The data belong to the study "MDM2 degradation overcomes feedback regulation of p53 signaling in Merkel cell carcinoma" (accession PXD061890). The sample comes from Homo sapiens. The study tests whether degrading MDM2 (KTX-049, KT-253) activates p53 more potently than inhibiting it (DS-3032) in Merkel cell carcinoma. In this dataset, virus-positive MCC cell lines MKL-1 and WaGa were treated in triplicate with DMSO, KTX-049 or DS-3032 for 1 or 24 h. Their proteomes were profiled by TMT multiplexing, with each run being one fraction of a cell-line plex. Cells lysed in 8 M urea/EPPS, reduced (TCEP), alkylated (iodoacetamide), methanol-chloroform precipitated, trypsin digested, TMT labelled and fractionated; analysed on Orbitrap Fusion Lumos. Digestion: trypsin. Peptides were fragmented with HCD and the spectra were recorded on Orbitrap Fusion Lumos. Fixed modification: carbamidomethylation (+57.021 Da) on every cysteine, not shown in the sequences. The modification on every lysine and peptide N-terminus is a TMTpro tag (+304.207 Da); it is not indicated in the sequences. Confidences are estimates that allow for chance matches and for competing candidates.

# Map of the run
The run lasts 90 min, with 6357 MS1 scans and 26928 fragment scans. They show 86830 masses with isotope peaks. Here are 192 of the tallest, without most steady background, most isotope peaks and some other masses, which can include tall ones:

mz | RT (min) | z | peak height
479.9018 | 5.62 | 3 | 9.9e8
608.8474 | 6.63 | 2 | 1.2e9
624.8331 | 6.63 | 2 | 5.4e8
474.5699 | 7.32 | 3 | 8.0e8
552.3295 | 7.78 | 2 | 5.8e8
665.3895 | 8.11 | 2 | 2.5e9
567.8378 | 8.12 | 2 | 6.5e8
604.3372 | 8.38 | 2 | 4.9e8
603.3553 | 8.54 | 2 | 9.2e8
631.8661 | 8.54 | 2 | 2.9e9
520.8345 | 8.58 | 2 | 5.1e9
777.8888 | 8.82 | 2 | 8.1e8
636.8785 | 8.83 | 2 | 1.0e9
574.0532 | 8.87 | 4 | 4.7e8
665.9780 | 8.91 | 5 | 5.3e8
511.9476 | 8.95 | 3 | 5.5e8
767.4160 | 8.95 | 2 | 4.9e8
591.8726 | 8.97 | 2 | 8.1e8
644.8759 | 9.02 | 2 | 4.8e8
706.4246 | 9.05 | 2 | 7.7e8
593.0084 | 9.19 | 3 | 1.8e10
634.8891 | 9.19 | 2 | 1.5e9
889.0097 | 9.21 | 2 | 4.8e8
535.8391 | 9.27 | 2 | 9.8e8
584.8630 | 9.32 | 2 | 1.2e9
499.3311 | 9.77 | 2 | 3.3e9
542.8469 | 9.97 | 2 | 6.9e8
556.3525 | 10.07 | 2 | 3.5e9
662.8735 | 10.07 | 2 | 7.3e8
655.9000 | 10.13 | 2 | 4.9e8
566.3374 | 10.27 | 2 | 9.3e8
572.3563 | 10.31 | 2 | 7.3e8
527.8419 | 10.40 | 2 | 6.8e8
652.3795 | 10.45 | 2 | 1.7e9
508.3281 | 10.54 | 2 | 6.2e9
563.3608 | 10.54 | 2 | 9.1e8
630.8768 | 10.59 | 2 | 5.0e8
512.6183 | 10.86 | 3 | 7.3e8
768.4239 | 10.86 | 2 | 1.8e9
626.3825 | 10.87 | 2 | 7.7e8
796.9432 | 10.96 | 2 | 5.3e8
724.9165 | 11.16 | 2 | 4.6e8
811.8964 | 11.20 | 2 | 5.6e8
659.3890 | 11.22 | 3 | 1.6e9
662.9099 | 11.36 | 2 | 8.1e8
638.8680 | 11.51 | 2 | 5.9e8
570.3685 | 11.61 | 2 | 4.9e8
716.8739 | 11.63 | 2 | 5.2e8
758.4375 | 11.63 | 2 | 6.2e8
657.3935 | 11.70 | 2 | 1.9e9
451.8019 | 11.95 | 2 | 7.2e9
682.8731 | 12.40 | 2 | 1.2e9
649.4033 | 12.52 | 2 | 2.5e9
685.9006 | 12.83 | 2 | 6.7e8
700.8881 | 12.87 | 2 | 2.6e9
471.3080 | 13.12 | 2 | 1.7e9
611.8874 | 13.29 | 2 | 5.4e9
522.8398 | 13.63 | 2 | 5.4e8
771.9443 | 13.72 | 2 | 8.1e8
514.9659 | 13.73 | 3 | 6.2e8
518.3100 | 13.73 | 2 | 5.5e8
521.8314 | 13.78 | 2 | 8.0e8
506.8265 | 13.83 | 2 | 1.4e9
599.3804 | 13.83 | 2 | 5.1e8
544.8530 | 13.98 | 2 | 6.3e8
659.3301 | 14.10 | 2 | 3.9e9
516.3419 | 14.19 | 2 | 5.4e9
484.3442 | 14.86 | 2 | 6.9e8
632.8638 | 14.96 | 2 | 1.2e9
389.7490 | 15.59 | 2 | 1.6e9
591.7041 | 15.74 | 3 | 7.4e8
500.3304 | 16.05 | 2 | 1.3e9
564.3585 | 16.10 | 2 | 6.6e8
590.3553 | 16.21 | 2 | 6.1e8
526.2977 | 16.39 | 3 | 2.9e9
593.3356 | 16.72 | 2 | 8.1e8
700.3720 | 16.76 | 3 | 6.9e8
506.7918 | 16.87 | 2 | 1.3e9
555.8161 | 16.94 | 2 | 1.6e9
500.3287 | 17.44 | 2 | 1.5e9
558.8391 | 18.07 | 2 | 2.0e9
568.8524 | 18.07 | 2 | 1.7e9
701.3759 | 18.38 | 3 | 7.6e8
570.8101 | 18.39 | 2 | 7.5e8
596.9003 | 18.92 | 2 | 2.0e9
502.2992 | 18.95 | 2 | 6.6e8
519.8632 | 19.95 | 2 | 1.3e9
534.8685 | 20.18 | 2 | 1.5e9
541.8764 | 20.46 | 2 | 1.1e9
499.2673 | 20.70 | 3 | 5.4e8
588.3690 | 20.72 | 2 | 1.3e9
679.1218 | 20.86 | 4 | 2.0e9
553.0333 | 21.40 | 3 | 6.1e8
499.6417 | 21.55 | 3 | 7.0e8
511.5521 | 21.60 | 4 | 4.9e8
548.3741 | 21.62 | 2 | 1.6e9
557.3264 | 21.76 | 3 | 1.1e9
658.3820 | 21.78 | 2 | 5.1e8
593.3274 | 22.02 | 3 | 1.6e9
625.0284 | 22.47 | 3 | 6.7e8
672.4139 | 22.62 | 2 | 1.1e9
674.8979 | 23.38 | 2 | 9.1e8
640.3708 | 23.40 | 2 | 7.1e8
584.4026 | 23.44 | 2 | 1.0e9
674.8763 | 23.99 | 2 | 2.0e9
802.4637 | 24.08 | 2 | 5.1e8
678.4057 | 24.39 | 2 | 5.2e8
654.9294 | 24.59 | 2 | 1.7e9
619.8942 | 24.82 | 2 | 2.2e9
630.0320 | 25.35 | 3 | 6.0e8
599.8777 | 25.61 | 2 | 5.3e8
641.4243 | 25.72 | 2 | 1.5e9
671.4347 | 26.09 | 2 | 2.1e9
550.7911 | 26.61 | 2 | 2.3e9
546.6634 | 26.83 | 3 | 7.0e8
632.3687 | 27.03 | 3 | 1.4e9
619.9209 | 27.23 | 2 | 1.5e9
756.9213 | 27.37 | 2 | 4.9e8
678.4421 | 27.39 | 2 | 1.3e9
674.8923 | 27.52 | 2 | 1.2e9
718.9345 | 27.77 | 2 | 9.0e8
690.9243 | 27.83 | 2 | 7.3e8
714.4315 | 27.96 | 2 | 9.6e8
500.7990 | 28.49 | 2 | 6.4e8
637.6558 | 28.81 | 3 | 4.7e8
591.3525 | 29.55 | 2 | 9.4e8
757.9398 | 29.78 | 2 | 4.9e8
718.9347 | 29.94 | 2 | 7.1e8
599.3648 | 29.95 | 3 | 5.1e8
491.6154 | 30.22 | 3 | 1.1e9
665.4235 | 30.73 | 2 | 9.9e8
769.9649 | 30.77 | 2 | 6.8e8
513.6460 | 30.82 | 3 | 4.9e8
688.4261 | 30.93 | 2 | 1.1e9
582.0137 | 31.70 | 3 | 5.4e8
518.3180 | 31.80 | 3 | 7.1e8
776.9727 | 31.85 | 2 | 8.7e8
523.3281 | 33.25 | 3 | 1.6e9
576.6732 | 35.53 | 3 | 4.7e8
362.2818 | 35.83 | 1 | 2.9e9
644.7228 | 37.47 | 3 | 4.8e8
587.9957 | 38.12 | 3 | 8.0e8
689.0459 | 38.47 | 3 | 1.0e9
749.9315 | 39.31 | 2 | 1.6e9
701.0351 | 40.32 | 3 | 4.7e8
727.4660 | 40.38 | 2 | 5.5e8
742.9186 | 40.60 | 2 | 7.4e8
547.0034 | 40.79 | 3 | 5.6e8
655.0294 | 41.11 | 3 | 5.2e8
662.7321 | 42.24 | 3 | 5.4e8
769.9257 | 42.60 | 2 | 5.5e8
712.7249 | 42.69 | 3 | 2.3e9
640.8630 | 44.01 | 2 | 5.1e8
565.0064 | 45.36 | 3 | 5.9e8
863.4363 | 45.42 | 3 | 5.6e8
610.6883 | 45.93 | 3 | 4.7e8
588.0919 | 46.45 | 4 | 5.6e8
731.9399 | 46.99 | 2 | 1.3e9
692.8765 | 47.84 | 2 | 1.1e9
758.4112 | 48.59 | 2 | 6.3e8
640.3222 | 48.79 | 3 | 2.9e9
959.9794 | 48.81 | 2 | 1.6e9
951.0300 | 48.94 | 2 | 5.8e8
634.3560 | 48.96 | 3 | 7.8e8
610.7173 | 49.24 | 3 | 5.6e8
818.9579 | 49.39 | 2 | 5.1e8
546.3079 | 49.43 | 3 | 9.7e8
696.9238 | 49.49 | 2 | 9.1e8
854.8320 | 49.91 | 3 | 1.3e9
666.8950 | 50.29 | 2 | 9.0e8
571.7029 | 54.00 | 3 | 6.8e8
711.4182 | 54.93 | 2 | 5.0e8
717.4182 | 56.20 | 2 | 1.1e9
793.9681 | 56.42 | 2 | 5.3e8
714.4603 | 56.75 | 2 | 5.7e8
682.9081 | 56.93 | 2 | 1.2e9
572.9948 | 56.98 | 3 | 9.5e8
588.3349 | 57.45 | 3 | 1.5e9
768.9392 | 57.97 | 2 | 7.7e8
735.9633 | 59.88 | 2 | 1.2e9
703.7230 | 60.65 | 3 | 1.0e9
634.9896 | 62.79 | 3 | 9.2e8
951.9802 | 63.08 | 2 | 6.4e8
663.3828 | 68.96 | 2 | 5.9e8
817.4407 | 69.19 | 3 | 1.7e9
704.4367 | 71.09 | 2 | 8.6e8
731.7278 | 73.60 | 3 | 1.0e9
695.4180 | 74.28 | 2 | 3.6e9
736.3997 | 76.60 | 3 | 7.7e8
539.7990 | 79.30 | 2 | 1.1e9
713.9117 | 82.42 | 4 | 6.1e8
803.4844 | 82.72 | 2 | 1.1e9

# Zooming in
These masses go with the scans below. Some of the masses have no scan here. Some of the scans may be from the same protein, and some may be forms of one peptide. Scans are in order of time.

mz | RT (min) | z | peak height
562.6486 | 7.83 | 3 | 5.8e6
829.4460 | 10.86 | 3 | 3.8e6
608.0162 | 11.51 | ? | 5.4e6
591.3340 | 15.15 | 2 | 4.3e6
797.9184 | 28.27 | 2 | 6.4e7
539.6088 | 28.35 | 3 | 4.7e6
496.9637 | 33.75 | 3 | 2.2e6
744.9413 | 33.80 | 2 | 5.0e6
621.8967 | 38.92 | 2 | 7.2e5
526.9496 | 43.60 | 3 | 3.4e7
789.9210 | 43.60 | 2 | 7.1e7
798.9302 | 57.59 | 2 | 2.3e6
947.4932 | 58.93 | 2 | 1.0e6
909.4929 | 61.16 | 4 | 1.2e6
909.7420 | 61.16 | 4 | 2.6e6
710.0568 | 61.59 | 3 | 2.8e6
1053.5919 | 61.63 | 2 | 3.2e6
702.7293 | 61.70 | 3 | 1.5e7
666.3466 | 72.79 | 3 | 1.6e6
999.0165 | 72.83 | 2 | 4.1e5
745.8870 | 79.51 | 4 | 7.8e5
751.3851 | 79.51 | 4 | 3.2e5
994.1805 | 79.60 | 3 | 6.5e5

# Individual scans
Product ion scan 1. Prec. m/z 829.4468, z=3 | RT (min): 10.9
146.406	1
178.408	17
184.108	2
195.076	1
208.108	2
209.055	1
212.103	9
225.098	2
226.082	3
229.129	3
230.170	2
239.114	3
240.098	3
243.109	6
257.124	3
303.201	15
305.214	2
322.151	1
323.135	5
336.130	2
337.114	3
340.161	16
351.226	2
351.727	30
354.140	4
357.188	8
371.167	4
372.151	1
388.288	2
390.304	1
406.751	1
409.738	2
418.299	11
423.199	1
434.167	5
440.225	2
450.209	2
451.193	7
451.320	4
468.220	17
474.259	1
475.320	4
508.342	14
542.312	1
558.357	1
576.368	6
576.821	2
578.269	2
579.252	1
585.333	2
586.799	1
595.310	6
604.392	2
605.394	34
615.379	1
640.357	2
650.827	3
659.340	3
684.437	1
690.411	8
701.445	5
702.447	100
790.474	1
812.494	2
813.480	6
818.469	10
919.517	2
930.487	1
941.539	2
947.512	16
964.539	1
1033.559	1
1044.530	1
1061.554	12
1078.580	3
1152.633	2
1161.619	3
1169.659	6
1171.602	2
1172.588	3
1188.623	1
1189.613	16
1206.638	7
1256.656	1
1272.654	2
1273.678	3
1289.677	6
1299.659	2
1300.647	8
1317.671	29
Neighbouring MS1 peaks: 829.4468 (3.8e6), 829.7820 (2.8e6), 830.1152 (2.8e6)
Marked peaks: y1 451.32, y2 508.34, y3 605.39, y3++ 303.20, y4 702.45, y4++ 351.73, y8 1169.66, y8++ 585.33, b1 418.30, b2 475.32, b3 576.37, b4 690.41, b5 818.47, b6 947.51, b7 1061.55, b8 1189.61, b9 1317.67, y4-H2O 684.44, y5-NH3 813.48, y6-NH3 941.54, y8-NH3 1152.63, y8-NH3++ 576.82, b3-H2O 558.36, b6-NH3 930.49, b7-NH3 1044.53, b8-H2O 1171.60, b8-NH3 1172.59, b9-H2O 1299.66, b9-NH3 1300.65, a1 390.30, a5 790.47, a6 919.52, a7 1033.56, a8 1161.62, a9 1289.68, PN-CO internal 184.11, PN internal 212.10, QQ-CO internal 229.13, NQ internal 243.11, QQ internal 257.12, QPN internal 340.16, NQE-H2O internal 354.14, NQQ internal 371.17, NQE internal 372.15, NQQP internal 468.22, cleaved tag 305.21
Peptide call: LGTNQENQQPNQQPPGK, probability 0.99
Protein: Kinesin-like protein KIF20A (KIF20A, O95235)

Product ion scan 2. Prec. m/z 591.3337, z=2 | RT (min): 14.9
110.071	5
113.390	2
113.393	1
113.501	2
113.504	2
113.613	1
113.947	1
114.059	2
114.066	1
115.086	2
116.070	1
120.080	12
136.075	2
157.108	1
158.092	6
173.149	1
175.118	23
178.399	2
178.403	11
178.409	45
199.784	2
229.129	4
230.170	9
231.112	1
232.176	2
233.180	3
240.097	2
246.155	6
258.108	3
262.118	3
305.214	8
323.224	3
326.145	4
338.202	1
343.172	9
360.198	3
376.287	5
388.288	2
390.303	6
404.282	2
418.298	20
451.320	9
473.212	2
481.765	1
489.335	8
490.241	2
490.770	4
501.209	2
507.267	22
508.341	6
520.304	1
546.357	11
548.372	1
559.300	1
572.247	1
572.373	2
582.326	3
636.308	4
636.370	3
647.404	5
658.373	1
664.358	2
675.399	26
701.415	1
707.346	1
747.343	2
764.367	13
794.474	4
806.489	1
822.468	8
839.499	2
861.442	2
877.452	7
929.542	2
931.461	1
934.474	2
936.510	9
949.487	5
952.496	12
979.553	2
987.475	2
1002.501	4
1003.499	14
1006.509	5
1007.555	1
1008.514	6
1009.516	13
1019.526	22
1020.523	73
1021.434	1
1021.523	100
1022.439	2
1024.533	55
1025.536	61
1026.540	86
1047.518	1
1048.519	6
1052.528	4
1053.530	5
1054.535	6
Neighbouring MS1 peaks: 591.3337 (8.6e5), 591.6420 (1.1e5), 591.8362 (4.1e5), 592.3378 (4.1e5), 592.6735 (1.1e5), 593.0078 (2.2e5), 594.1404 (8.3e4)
Marked peaks: y1 175.12, y2 246.16, y3 360.20, y4 507.27, y5 636.31, y6 764.37, b1 418.30, b2 546.36, b3 675.40, b4 822.47, b5 936.51, b6 1007.56, y1-H2O 157.11, y1-NH3 158.09, y2-NH3 229.13, y3-NH3 343.17, y4-NH3 490.24, y6-NH3 747.34, b3-NH3 658.37, a1 390.30, a3 647.40, a4 794.47, a6 979.55, prec-H2O++ 582.33, immonium F 120.08, cleaved tag 305.21
Peptide call: LQEFNAR, probability 0.99
Protein: Calcium/calmodulin-dependent protein kinase type IV (CAMK4, Q16566)

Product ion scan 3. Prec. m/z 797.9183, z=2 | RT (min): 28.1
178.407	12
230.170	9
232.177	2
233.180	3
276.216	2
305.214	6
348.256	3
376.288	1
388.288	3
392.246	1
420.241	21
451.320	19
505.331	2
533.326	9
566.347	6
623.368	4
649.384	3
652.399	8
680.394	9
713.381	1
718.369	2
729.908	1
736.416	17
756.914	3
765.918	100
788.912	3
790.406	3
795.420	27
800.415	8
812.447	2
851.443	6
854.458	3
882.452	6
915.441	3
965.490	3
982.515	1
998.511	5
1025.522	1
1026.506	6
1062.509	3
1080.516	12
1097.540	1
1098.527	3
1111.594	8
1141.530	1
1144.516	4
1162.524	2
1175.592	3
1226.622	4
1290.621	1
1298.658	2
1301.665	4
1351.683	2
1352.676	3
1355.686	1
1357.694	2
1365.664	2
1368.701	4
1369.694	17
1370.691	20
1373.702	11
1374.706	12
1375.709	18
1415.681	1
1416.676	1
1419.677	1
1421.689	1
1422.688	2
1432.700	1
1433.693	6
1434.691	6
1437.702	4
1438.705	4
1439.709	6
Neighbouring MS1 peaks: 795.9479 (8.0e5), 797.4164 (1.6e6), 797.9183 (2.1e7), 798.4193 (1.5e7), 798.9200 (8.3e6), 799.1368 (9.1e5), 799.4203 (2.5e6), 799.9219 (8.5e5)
Marked peaks: y1 451.32, y2 566.35, y3 713.38, y4 800.42, y5 915.44, y6 1062.51, y7 1175.59, b1 420.24, b2 533.33, b3 680.39, b4 795.42, b5 882.45, b7 1144.52, y3-CH4SO 649.38, y4-CH4SO 736.42, y5-CH4SO 851.44, y6-CH4SO 998.51, y7-CH4SO 1111.59, b6-CH4SO 965.49, b7-CH4SO 1080.52, a1 392.25, a2 505.33, a3 652.40, a5 854.46, prec-CH4SO++ 765.92, prec-H2O++ 788.91, cleaved tag 305.21
Peptide call: DLFDSM[Oxidation]DK, probability 0.99
Protein: Ubiquitin carboxyl-terminal hydrolase 14 (USP14, P54578)

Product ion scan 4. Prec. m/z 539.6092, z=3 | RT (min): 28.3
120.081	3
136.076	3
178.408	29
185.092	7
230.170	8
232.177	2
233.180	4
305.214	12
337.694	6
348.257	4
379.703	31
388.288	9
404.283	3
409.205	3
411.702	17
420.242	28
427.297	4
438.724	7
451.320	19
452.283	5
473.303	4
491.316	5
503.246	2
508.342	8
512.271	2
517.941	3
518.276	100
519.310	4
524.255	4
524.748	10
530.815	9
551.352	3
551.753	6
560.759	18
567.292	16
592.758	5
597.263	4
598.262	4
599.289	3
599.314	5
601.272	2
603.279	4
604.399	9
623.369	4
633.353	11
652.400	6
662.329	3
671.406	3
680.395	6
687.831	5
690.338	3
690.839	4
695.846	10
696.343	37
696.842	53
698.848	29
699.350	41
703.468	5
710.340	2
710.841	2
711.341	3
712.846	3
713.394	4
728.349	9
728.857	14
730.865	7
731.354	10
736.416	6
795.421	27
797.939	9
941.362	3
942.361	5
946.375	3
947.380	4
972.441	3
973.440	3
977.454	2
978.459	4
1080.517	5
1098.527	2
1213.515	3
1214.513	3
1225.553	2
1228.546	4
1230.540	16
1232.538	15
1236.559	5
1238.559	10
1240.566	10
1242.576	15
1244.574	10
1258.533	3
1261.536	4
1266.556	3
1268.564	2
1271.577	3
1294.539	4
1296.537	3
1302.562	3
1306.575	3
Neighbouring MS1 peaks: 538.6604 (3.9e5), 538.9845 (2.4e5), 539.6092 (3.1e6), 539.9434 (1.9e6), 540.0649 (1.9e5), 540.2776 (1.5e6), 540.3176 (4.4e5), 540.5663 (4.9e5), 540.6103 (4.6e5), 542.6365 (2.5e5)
Marked peaks: no assignments
Peptide call: unknown

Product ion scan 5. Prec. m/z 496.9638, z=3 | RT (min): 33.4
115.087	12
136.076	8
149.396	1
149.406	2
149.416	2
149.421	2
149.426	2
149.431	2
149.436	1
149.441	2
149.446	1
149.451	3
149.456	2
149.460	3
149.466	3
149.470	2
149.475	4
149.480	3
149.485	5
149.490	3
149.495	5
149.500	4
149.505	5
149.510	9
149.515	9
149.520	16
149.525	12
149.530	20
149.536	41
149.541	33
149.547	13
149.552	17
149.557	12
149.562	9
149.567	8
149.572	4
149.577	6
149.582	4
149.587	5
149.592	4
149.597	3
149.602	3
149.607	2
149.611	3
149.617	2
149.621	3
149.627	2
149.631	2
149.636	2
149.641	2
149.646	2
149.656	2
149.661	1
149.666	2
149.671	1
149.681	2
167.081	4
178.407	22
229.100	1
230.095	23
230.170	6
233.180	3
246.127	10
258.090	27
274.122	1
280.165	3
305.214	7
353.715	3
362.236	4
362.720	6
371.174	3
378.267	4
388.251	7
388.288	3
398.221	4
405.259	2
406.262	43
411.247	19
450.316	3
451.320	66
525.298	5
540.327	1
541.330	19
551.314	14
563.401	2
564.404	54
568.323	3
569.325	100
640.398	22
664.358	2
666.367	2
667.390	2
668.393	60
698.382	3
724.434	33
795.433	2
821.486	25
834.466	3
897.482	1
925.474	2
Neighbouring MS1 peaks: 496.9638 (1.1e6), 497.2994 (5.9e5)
Marked peaks: y1 451.32, y2 564.40, y3 724.43, y3++ 362.72, y4 821.49, y4++ 411.25, b1 406.26, b2 569.33, b3 668.39, b5 925.47, b2-H2O 551.31, a1 378.27, a2 541.33, a3 640.40, a5 897.48, PC-CO internal 230.10, CL-CO internal 246.13, PC internal 258.09, CL internal 274.12, PCL internal 371.17, immonium Y 136.08, cleaved tag 305.21
Peptide call: TYVPCLK, probability 0.99
Protein: Large ribosomal subunit protein uL24m (MRPL24, Q96A35)

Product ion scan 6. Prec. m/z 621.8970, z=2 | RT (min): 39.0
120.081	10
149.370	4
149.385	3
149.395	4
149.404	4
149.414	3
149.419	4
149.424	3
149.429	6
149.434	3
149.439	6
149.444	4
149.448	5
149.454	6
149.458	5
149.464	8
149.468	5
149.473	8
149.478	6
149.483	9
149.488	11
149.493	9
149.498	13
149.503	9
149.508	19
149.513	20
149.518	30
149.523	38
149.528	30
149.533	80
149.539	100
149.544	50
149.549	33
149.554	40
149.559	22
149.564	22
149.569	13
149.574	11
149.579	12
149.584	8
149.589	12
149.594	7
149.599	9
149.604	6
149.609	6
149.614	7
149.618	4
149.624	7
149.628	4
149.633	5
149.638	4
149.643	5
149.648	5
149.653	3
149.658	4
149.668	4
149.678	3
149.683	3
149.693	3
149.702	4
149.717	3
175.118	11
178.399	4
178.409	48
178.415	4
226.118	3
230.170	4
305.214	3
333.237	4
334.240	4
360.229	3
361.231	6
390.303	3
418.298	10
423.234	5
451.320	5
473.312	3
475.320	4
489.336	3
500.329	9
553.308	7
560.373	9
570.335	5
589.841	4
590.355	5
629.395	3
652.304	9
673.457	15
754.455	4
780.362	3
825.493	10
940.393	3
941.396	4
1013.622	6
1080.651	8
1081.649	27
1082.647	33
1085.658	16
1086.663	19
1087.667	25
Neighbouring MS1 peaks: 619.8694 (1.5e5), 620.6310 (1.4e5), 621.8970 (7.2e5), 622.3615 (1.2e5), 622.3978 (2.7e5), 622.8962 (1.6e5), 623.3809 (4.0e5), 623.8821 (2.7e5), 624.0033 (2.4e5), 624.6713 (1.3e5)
Marked peaks: y1 175.12, y5 570.34, y7 754.46, y8 825.49, b1 418.30, b2 489.34, b3 560.37, b4 673.46, y5-NH3 553.31, a1 390.30, cleaved tag 305.21
Peptide call: LAALPQGLR, probability 0.50
Protein: Isoform 2 of Chromosome transmission fidelity protein 18 homolog (CHTF18, Q8WVB6-2), if the peptide is right

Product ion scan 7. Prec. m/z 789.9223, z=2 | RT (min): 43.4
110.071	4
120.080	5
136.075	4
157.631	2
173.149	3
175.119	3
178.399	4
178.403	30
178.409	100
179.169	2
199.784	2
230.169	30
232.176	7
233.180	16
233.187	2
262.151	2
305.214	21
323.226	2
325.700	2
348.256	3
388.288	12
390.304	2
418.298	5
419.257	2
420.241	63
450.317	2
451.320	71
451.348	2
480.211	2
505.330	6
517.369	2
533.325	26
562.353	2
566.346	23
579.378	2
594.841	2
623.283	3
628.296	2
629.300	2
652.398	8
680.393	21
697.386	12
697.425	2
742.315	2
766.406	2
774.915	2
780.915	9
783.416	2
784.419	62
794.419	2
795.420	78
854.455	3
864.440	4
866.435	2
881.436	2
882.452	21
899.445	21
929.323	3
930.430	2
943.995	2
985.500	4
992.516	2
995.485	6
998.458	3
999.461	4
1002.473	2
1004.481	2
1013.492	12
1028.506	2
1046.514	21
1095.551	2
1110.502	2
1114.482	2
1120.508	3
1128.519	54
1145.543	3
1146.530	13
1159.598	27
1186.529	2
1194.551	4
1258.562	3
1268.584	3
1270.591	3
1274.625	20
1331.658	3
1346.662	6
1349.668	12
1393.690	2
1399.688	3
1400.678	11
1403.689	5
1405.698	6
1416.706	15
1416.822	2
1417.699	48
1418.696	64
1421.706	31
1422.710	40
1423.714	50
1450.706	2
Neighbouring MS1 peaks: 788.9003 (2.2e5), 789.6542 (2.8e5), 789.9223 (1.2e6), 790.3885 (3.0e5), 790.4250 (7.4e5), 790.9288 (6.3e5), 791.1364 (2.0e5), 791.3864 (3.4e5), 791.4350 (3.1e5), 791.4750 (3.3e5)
Compared with scan 3, the neutral mass is about 15.99 Da lighter. Shared peaks include scan 3's b1, b2, b3, b4, b5, y1 and y2. Moved by the same mass: that scan's b7 to 1128.52, y3 to 697.39, y4 to 784.42, y5 to 899.45, y6 to 1046.51.
Marked peaks: y1 451.32, y2 566.35, y3 697.39, y4 784.42, y5 899.45, y6 1046.51, y7 1159.60, b1 420.24, b2 533.33, b3 680.39, b4 795.42, b5 882.45, b6 1013.49, b7 1128.52, y4-H2O 766.41, y5-H2O 881.44, y6-H2O 1028.51, b5-H2O 864.44, b6-H2O 995.49, b7-H2O 1110.50, a2 505.33, a3 652.40, a5 854.46, a6 985.50, prec-H2O++ 780.92, immonium F 120.08, cleaved tag 305.21
Peptide call: DLFDSMDK, probability 0.99
Protein: Ubiquitin carboxyl-terminal hydrolase 14 (USP14, P54578)

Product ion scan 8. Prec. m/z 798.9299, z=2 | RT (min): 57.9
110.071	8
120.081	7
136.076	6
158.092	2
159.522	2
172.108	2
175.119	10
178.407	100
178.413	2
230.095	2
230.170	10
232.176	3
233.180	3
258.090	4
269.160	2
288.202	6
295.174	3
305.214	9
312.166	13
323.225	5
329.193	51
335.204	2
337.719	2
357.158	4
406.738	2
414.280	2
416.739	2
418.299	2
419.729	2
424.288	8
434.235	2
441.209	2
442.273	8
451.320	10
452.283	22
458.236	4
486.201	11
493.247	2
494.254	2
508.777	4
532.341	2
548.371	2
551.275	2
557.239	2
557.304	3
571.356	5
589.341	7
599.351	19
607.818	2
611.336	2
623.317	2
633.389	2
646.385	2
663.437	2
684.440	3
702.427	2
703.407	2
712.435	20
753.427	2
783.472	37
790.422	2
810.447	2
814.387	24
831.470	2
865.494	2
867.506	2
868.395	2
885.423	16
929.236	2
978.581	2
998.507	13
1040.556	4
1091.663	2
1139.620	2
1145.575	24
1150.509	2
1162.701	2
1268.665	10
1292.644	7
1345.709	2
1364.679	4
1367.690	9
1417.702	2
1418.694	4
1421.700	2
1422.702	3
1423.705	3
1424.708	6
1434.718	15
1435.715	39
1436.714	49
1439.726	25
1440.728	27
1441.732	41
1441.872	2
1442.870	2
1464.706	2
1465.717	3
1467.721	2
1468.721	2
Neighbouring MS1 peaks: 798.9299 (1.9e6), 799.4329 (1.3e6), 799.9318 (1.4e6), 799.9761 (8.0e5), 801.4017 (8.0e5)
Marked peaks: y1 175.12, y3 329.19, y4 458.24, y5 557.30, y7 814.39, y8 885.42, y9 998.51, y10 1145.58, b1 452.28, b2 599.35, b3 712.44, b4 783.47, b6 1040.56, b7 1139.62, b8 1268.67, y1-NH3 158.09, y3-NH3 312.17, y4-NH3 441.21, y8-NH3 868.40, a1 424.29, a2 571.36, a3 684.44, prec-NH3++ 790.42, PCV internal 357.16, PCVE internal 486.20, immonium F 120.08, cleaved tag 305.21
Peptide call: FFLAPCVEPGR, probability 0.99
Protein: NLR family member X1 (NLRX1, Q86UT6)

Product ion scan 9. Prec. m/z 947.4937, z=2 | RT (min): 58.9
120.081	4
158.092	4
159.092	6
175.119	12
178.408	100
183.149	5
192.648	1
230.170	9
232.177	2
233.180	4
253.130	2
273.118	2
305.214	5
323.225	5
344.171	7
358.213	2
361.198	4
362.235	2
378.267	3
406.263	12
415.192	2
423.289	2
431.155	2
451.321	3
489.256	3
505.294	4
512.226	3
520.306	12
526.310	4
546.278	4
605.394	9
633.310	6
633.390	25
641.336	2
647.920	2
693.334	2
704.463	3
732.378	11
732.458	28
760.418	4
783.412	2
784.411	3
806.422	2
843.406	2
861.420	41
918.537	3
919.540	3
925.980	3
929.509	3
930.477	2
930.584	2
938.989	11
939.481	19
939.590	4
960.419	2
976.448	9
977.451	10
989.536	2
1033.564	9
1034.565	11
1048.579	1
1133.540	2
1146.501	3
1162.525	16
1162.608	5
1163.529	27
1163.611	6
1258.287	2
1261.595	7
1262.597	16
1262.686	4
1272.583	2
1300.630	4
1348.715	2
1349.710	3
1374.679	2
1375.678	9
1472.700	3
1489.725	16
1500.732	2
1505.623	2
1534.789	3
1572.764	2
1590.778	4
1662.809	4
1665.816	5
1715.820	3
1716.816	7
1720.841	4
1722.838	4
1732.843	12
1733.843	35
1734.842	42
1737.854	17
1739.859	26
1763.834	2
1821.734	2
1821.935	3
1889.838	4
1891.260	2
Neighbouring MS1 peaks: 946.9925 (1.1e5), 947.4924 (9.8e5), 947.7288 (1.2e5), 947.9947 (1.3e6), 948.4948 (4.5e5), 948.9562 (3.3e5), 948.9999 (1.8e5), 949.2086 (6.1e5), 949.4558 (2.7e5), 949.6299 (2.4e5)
Marked peaks: y1 175.12, y2 361.20, y3 489.26, y4 546.28, y5 633.31, y6 732.38, y7 861.42, y8 976.45, y9 1162.53, y10 1261.60, y11 1374.68, b1 406.26, b2 520.31, b3 633.39, b4 732.46, b5 918.54, b6 1033.56, b7 1162.61, b9 1348.72, y1-NH3 158.09, y2-NH3 344.17, y7-H2O 843.41, a1 378.27, a3 605.39, a4 704.46, SGQ internal 273.12, WDE internal 431.16, immonium W 159.09, cleaved tag 305.21, b5 isotope 919.54, y8 isotope 977.45, b6 isotope 1034.57, b7 isotope 1163.61
Peptide call: TNLVWDEVSGQWR, probability 0.99
Protein: Ribosome biogenesis regulatory protein homolog (RRS1, Q15050)

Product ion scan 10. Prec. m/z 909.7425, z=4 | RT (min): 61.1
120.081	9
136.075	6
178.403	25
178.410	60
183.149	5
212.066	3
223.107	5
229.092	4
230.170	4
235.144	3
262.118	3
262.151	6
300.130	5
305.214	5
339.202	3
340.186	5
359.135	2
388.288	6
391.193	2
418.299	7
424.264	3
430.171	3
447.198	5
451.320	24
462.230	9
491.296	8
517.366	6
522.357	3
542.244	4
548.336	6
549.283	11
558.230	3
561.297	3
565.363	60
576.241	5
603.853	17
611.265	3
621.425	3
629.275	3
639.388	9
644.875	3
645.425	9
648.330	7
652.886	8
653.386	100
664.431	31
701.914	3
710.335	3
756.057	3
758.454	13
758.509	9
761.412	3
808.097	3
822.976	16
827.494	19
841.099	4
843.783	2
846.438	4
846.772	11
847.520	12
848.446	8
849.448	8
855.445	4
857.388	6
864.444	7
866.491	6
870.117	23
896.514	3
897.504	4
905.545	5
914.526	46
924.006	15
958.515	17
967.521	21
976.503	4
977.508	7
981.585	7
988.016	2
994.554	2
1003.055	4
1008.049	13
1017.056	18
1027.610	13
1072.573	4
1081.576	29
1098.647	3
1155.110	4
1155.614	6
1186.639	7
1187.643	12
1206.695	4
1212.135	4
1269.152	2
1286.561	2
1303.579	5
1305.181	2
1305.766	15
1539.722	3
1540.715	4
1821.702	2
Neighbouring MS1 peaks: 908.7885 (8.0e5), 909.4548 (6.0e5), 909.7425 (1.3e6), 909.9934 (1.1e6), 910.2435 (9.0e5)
Marked peaks: y1 451.32, y2 565.36, y3 664.43, y4 827.49, y5 914.53, y6 1027.61, y7 1098.65, b2 549.28, b3 981.59, b3++ 491.30, b5 1206.70, b5++ 603.85, b6 1305.77, b6++ 653.39, b7++ 701.91, b8++ 758.45, b9++ 822.98, b10++ 866.49, b11++ 924.01, b12++ 967.52, b13++ 1017.06, b14++ 1081.58, b15++ 1155.11, b16++ 1212.14, b17++ 1269.15, y2-NH3 548.34, y5-H2O 896.51, y5-NH3 897.50, b6-NH3++ 644.88, b12-H2O++ 958.52, b13-H2O++ 1008.05, b14-H2O++ 1072.57, NN internal 229.09, FN internal 262.12, NNA internal 300.13, PLE internal 340.19, FNNA internal 447.20, PLESD internal 542.24, PLESDS internal 629.28, immonium F 120.08, immonium Y 136.08, cleaved tag 305.21, b15++ isotope 1155.61
Peptide call: EDKPQVPLESDSVEFNNAISYVNK isolated at M+1, probability 0.99
Protein: Paired amphipathic helix protein Sin3b (SIN3B, O75182)

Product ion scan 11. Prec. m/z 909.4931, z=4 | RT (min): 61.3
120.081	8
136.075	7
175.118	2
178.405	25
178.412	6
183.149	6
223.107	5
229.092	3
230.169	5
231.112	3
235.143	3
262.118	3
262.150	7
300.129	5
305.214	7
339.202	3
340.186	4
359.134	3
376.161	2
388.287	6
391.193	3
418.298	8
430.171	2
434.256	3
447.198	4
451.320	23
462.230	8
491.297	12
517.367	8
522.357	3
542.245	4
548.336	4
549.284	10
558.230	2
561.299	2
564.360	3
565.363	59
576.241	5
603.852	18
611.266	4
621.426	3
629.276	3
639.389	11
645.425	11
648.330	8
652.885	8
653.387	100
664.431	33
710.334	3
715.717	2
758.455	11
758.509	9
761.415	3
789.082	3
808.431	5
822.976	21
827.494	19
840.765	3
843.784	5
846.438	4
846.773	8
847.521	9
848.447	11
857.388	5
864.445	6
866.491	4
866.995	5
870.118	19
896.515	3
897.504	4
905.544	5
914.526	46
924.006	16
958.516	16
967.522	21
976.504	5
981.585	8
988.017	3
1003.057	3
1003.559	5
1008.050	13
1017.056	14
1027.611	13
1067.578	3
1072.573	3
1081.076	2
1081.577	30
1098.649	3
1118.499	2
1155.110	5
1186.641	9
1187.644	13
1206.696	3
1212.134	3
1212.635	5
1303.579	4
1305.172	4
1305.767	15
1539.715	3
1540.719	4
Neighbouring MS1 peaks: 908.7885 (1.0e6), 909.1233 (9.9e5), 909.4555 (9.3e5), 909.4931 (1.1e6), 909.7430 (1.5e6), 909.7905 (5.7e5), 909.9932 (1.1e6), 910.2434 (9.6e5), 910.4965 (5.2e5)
Marked peaks: y1 451.32, y2 565.36, y3 664.43, y4 827.49, y5 914.53, y6 1027.61, y7 1098.65, b1 434.26, b2 549.28, b3 981.59, b3++ 491.30, b5 1206.70, b5++ 603.85, b6 1305.77, b6++ 653.39, b8++ 758.46, b9++ 822.98, b10++ 866.49, b11++ 924.01, b12++ 967.52, b13++ 1017.06, b14++ 1081.58, b15++ 1155.11, b16++ 1212.13, y2-NH3 548.34, y5-H2O 896.52, y5-NH3 897.50, b12-H2O++ 958.52, b13-H2O++ 1008.05, b14-H2O++ 1072.57, NN internal 229.09, FN internal 262.12, NNA internal 300.13, PLE internal 340.19, FNN internal 376.16, FNNA internal 447.20, PLESD internal 542.25, PLESDS internal 629.28, immonium F 120.08, immonium Y 136.08, cleaved tag 305.21, b10++ isotope 867.00, b16++ isotope 1212.64
Peptide call: EDKPQVPLESDSVEFNNAISYVNK, probability 0.99
Protein: Paired amphipathic helix protein Sin3b (SIN3B, O75182)
Apparently also in the isolation window: IVQLM[Oxidation]QDDDCPLQSLSVAESR, charge 3, m/z 908.79; its peaks: y1 175.12, y2 262.15, y3 391.19, y4 462.23, b2 517.37, y5 561.30, b3 645.43, y6 648.33, b4 758.51, y7 761.42, y8 848.45, b5 905.54, y9 976.50, y11 1186.64

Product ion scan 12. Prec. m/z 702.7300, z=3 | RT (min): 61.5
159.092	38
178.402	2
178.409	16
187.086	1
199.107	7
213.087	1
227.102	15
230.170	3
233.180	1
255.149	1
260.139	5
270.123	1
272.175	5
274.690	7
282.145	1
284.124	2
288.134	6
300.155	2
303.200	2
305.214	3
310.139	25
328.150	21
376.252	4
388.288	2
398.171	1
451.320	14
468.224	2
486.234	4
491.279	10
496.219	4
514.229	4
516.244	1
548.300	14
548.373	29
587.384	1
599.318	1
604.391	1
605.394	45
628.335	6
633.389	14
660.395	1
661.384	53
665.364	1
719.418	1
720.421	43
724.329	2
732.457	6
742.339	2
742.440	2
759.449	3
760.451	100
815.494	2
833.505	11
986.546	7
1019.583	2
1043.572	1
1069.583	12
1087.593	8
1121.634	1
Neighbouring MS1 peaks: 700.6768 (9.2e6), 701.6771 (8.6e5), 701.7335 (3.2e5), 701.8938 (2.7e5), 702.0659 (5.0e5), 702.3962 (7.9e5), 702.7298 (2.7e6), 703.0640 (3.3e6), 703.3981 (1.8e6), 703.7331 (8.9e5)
Marked peaks: y1 451.32, y2 548.37, y2++ 274.69, y3 605.39, y3++ 303.20, y4 720.42, y5 833.51, y6 1019.58, b1 376.25, b2 491.28, b3 548.30, b4 661.38, b5 760.45, b7 986.55, b8 1087.59, y3-H2O 587.38, y5-H2O 815.49, b5-H2O 742.44, b8-H2O 1069.58, a4 633.39, a5 732.46, PE-CO internal 199.11, PE internal 227.10, TW-CO internal 260.14, TW-H2O internal 270.12, TW internal 288.13, PET-H2O internal 310.14, PET internal 328.15, PETW internal 514.23, TWID internal 516.24, PETWID internal 742.34, immonium W 159.09, cleaved tag 305.21
Peptide call: ADGIVPETWIDGPK, probability 0.99
Protein: Large ribosomal subunit protein uL24m (MRPL24, Q96A35)

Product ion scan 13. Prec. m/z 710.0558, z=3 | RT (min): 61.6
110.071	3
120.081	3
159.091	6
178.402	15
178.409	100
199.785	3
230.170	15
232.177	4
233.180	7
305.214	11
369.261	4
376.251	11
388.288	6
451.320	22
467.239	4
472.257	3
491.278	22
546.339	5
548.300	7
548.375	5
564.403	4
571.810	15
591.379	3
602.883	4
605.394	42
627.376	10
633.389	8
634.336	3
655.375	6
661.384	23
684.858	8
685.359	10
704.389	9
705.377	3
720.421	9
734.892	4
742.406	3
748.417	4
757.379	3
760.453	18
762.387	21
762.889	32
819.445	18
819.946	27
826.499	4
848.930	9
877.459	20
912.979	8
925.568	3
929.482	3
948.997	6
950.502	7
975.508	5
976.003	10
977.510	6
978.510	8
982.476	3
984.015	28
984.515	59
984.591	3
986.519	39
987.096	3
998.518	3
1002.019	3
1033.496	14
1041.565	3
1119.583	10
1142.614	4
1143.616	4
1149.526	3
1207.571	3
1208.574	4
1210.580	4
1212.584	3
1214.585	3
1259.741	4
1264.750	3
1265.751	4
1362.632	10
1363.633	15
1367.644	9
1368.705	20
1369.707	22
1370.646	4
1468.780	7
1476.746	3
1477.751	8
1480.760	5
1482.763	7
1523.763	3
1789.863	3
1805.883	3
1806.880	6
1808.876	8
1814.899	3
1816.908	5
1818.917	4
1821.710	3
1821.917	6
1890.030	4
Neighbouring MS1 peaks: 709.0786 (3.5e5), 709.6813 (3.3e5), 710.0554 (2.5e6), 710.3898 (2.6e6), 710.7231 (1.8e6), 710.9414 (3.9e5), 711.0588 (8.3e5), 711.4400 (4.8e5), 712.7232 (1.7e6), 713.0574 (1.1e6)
Against scan 12, this peptide measures about 21.98 Da heavier. Recurring here: that scan's b1, b2, b3, b4, b5, y1, y2 and y3. Moved by the same mass: scan 12's y4 to 742.41, y6 to 1041.57.
Marked peaks: y1 451.32, y2 548.38, y3 605.39, y4 742.41, y6 1041.57, y7 1142.61, y7++ 571.81, y9 1368.71, y9++ 684.86, y12++ 819.45, b1 376.25, b2 491.28, b3 548.30, b4 661.38, b5 760.45, b11 1523.76, a4 633.39, immonium W 159.09, cleaved tag 305.21, y9++ isotope 685.36, y12++ isotope 819.95, y7 isotope 1143.62, y9 isotope 1369.71
Peptide call: ADGIVPETWIDGPK, carrying a sodium ion in place of a proton (+21.982 Da) at an undetermined site, probability 0.90
Protein: Large ribosomal subunit protein uL24m (MRPL24, Q96A35)

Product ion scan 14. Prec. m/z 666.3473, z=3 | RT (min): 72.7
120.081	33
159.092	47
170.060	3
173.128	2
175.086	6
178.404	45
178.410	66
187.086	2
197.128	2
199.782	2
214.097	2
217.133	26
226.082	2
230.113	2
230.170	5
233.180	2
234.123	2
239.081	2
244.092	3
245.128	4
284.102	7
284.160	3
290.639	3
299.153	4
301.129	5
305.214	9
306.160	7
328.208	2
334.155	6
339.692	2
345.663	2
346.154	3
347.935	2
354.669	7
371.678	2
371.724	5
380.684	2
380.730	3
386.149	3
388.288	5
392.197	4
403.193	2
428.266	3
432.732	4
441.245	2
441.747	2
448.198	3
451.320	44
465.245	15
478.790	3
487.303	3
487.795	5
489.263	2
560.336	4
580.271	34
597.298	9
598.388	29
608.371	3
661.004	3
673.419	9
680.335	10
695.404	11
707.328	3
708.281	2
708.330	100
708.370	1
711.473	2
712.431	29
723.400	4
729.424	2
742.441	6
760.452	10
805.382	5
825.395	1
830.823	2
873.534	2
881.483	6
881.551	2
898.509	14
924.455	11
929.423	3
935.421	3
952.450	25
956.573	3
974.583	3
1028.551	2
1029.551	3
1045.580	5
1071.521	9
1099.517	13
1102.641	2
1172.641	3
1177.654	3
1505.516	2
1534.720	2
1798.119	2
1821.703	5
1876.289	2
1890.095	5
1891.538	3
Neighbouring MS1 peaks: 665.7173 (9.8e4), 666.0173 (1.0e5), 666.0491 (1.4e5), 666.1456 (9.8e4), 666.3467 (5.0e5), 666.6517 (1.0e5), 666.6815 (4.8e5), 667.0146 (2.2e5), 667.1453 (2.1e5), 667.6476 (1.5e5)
Marked peaks: y1 451.32, y2 598.39, y3 712.43, y4 898.51, y5 1045.58, b1 465.25, b2 580.27, b3 708.33, b4 805.38, b5 952.45, b6 1099.52, y3-NH3 695.40, y4-NH3 881.48, y4-NH3++ 441.25, y5-NH3 1028.55, b5-NH3 935.42, a3 680.34, a5 924.46, a6 1071.52, PF-CO internal 217.13, DQ internal 244.09, PF internal 245.13, WN internal 301.13, FW-CO internal 306.16, FW internal 334.16, PFF internal 392.20, FWN internal 448.20, immonium F 120.08, immonium W 159.09, cleaved tag 305.21
Peptide call: CDQPFFWNFK, probability 0.99
Protein: WD repeat and FYVE domain-containing protein 2 (WDFY2, Q96P53)

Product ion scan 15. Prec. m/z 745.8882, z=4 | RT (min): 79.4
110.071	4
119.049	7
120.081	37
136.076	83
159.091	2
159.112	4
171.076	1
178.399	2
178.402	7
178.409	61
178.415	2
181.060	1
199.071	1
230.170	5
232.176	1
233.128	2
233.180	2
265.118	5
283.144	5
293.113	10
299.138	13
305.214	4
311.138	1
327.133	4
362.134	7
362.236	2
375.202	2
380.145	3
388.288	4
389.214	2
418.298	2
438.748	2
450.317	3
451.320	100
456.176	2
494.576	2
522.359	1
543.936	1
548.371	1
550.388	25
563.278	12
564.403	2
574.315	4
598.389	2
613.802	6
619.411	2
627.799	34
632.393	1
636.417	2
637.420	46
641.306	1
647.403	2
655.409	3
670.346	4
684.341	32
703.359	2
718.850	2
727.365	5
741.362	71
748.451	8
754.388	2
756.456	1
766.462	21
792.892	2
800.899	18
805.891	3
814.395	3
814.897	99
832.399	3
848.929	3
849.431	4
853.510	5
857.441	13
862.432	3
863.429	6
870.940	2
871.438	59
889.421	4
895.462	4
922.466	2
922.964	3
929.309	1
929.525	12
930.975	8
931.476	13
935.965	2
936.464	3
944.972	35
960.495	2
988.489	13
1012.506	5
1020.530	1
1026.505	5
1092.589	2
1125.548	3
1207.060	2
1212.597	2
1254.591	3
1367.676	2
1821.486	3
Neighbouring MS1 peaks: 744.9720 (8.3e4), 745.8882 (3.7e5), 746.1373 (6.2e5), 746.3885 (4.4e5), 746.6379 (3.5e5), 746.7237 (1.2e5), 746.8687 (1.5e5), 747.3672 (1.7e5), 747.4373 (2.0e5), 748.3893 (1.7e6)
Marked peaks: y1 451.32, y2 550.39, y3 637.42, y4 766.46, y5 929.53, y6 1092.59, b1 362.24, b3 574.32, b4 703.36, b5 832.40, b6 889.42, b7 988.49, b8 1125.55, b8++ 563.28, b9 1254.59, b9++ 627.80, b10 1367.68, b10++ 684.34, b11++ 741.36, b12++ 814.90, b13++ 871.44, b14++ 944.97, b15++ 1026.51, y3-H2O 619.41, y4-H2O 748.45, b5-H2O 814.40, b12-H2O++ 805.89, b13-H2O++ 862.43, b14-H2O++ 935.97, b14-NH3++ 936.46, b18-H2O++ 1207.06, a7 960.50, YE-CO internal 265.12, FY-CO internal 283.14, YE internal 293.11, YY-CO internal 299.14, FY internal 311.14, YY internal 327.13, YES-H2O internal 362.13, INF internal 375.20, YES internal 380.15, YYE internal 456.18, immonium H 110.07, immonium F 120.08, immonium Y 136.08, cleaved tag 305.21
Peptide call: GPDEEGVHEINFLFYYESVK, probability 0.99
Protein: Trafficking protein particle complex subunit 8 (TRAPPC8, Q9Y2L5)

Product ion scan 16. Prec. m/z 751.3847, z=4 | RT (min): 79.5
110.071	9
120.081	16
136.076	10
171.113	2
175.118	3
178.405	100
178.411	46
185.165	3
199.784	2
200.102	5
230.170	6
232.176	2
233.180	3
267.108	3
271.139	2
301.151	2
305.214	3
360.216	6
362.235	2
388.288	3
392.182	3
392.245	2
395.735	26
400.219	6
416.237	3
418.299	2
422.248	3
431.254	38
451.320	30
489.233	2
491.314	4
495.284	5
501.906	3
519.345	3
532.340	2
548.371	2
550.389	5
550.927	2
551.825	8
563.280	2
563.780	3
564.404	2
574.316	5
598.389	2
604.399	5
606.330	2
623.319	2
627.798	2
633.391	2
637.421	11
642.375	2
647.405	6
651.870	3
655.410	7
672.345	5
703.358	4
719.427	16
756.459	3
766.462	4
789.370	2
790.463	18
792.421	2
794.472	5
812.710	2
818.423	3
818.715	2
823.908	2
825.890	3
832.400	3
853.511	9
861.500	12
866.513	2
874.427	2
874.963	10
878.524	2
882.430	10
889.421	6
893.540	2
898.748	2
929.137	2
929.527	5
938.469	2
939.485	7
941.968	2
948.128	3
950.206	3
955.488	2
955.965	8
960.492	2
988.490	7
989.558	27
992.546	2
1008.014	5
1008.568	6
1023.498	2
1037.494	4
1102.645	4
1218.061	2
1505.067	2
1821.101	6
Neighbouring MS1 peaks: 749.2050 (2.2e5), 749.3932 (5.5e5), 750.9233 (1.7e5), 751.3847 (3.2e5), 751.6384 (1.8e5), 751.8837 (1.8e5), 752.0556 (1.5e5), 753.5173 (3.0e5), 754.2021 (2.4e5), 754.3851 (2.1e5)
Marked peaks: no assignments
Peptide call: no peptide assigned

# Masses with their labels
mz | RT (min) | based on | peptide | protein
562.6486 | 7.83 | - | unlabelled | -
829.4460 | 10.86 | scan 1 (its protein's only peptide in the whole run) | LGTNQENQQPNQQPPGK | KIF20A (rests on one peptide)
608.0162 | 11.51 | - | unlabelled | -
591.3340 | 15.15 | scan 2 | LQEFNAR | CAMK4
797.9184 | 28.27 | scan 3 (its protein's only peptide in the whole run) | DLFDSM[Oxidation]DK | USP14 (rests on one peptide)
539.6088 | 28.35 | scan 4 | unlabelled | -
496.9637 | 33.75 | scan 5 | TYVPCLK | MRPL24
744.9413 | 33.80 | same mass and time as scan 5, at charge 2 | TYVPCLK | MRPL24
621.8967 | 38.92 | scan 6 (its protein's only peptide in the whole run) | LAALPQGLR (uncertain) | CHTF18, if the peptide is right (rests on one peptide)
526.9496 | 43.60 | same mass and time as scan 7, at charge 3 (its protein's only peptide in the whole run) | DLFDSMDK | USP14 (rests on one peptide)
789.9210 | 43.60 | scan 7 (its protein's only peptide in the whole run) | DLFDSMDK | USP14 (rests on one peptide)
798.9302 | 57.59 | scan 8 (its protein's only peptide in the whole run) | FFLAPCVEPGR | NLRX1 (rests on one peptide)
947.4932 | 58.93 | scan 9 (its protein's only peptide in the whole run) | TNLVWDEVSGQWR | RRS1 (rests on one peptide)
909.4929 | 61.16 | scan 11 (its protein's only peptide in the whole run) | EDKPQVPLESDSVEFNNAISYVNK | SIN3B (rests on one peptide)
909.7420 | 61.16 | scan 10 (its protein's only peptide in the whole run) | EDKPQVPLESDSVEFNNAISYVNK isolated at M+1 | SIN3B (rests on one peptide)
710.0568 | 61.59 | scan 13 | ADGIVPETWIDGPK + a sodium ion in place of a proton (+21.982 Da) (site open) | MRPL24
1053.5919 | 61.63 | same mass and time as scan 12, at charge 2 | ADGIVPETWIDGPK | MRPL24
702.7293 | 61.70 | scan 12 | ADGIVPETWIDGPK | MRPL24
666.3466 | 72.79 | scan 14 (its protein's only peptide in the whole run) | CDQPFFWNFK | WDFY2 (rests on one peptide)
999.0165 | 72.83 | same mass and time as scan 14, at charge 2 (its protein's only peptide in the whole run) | CDQPFFWNFK | WDFY2 (rests on one peptide)
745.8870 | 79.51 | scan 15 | GPDEEGVHEINFLFYYESVK | TRAPPC8
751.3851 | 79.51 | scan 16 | unlabelled | -
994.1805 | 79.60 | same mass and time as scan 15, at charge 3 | GPDEEGVHEINFLFYYESVK | TRAPPC8

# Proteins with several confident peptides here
- Scans 5, 12 and 13: 2 peptides of Large ribosomal subunit protein uL24m (MRPL24, Q96A35). These scans cover residues 162-175 and 186-192 of its 216 residues.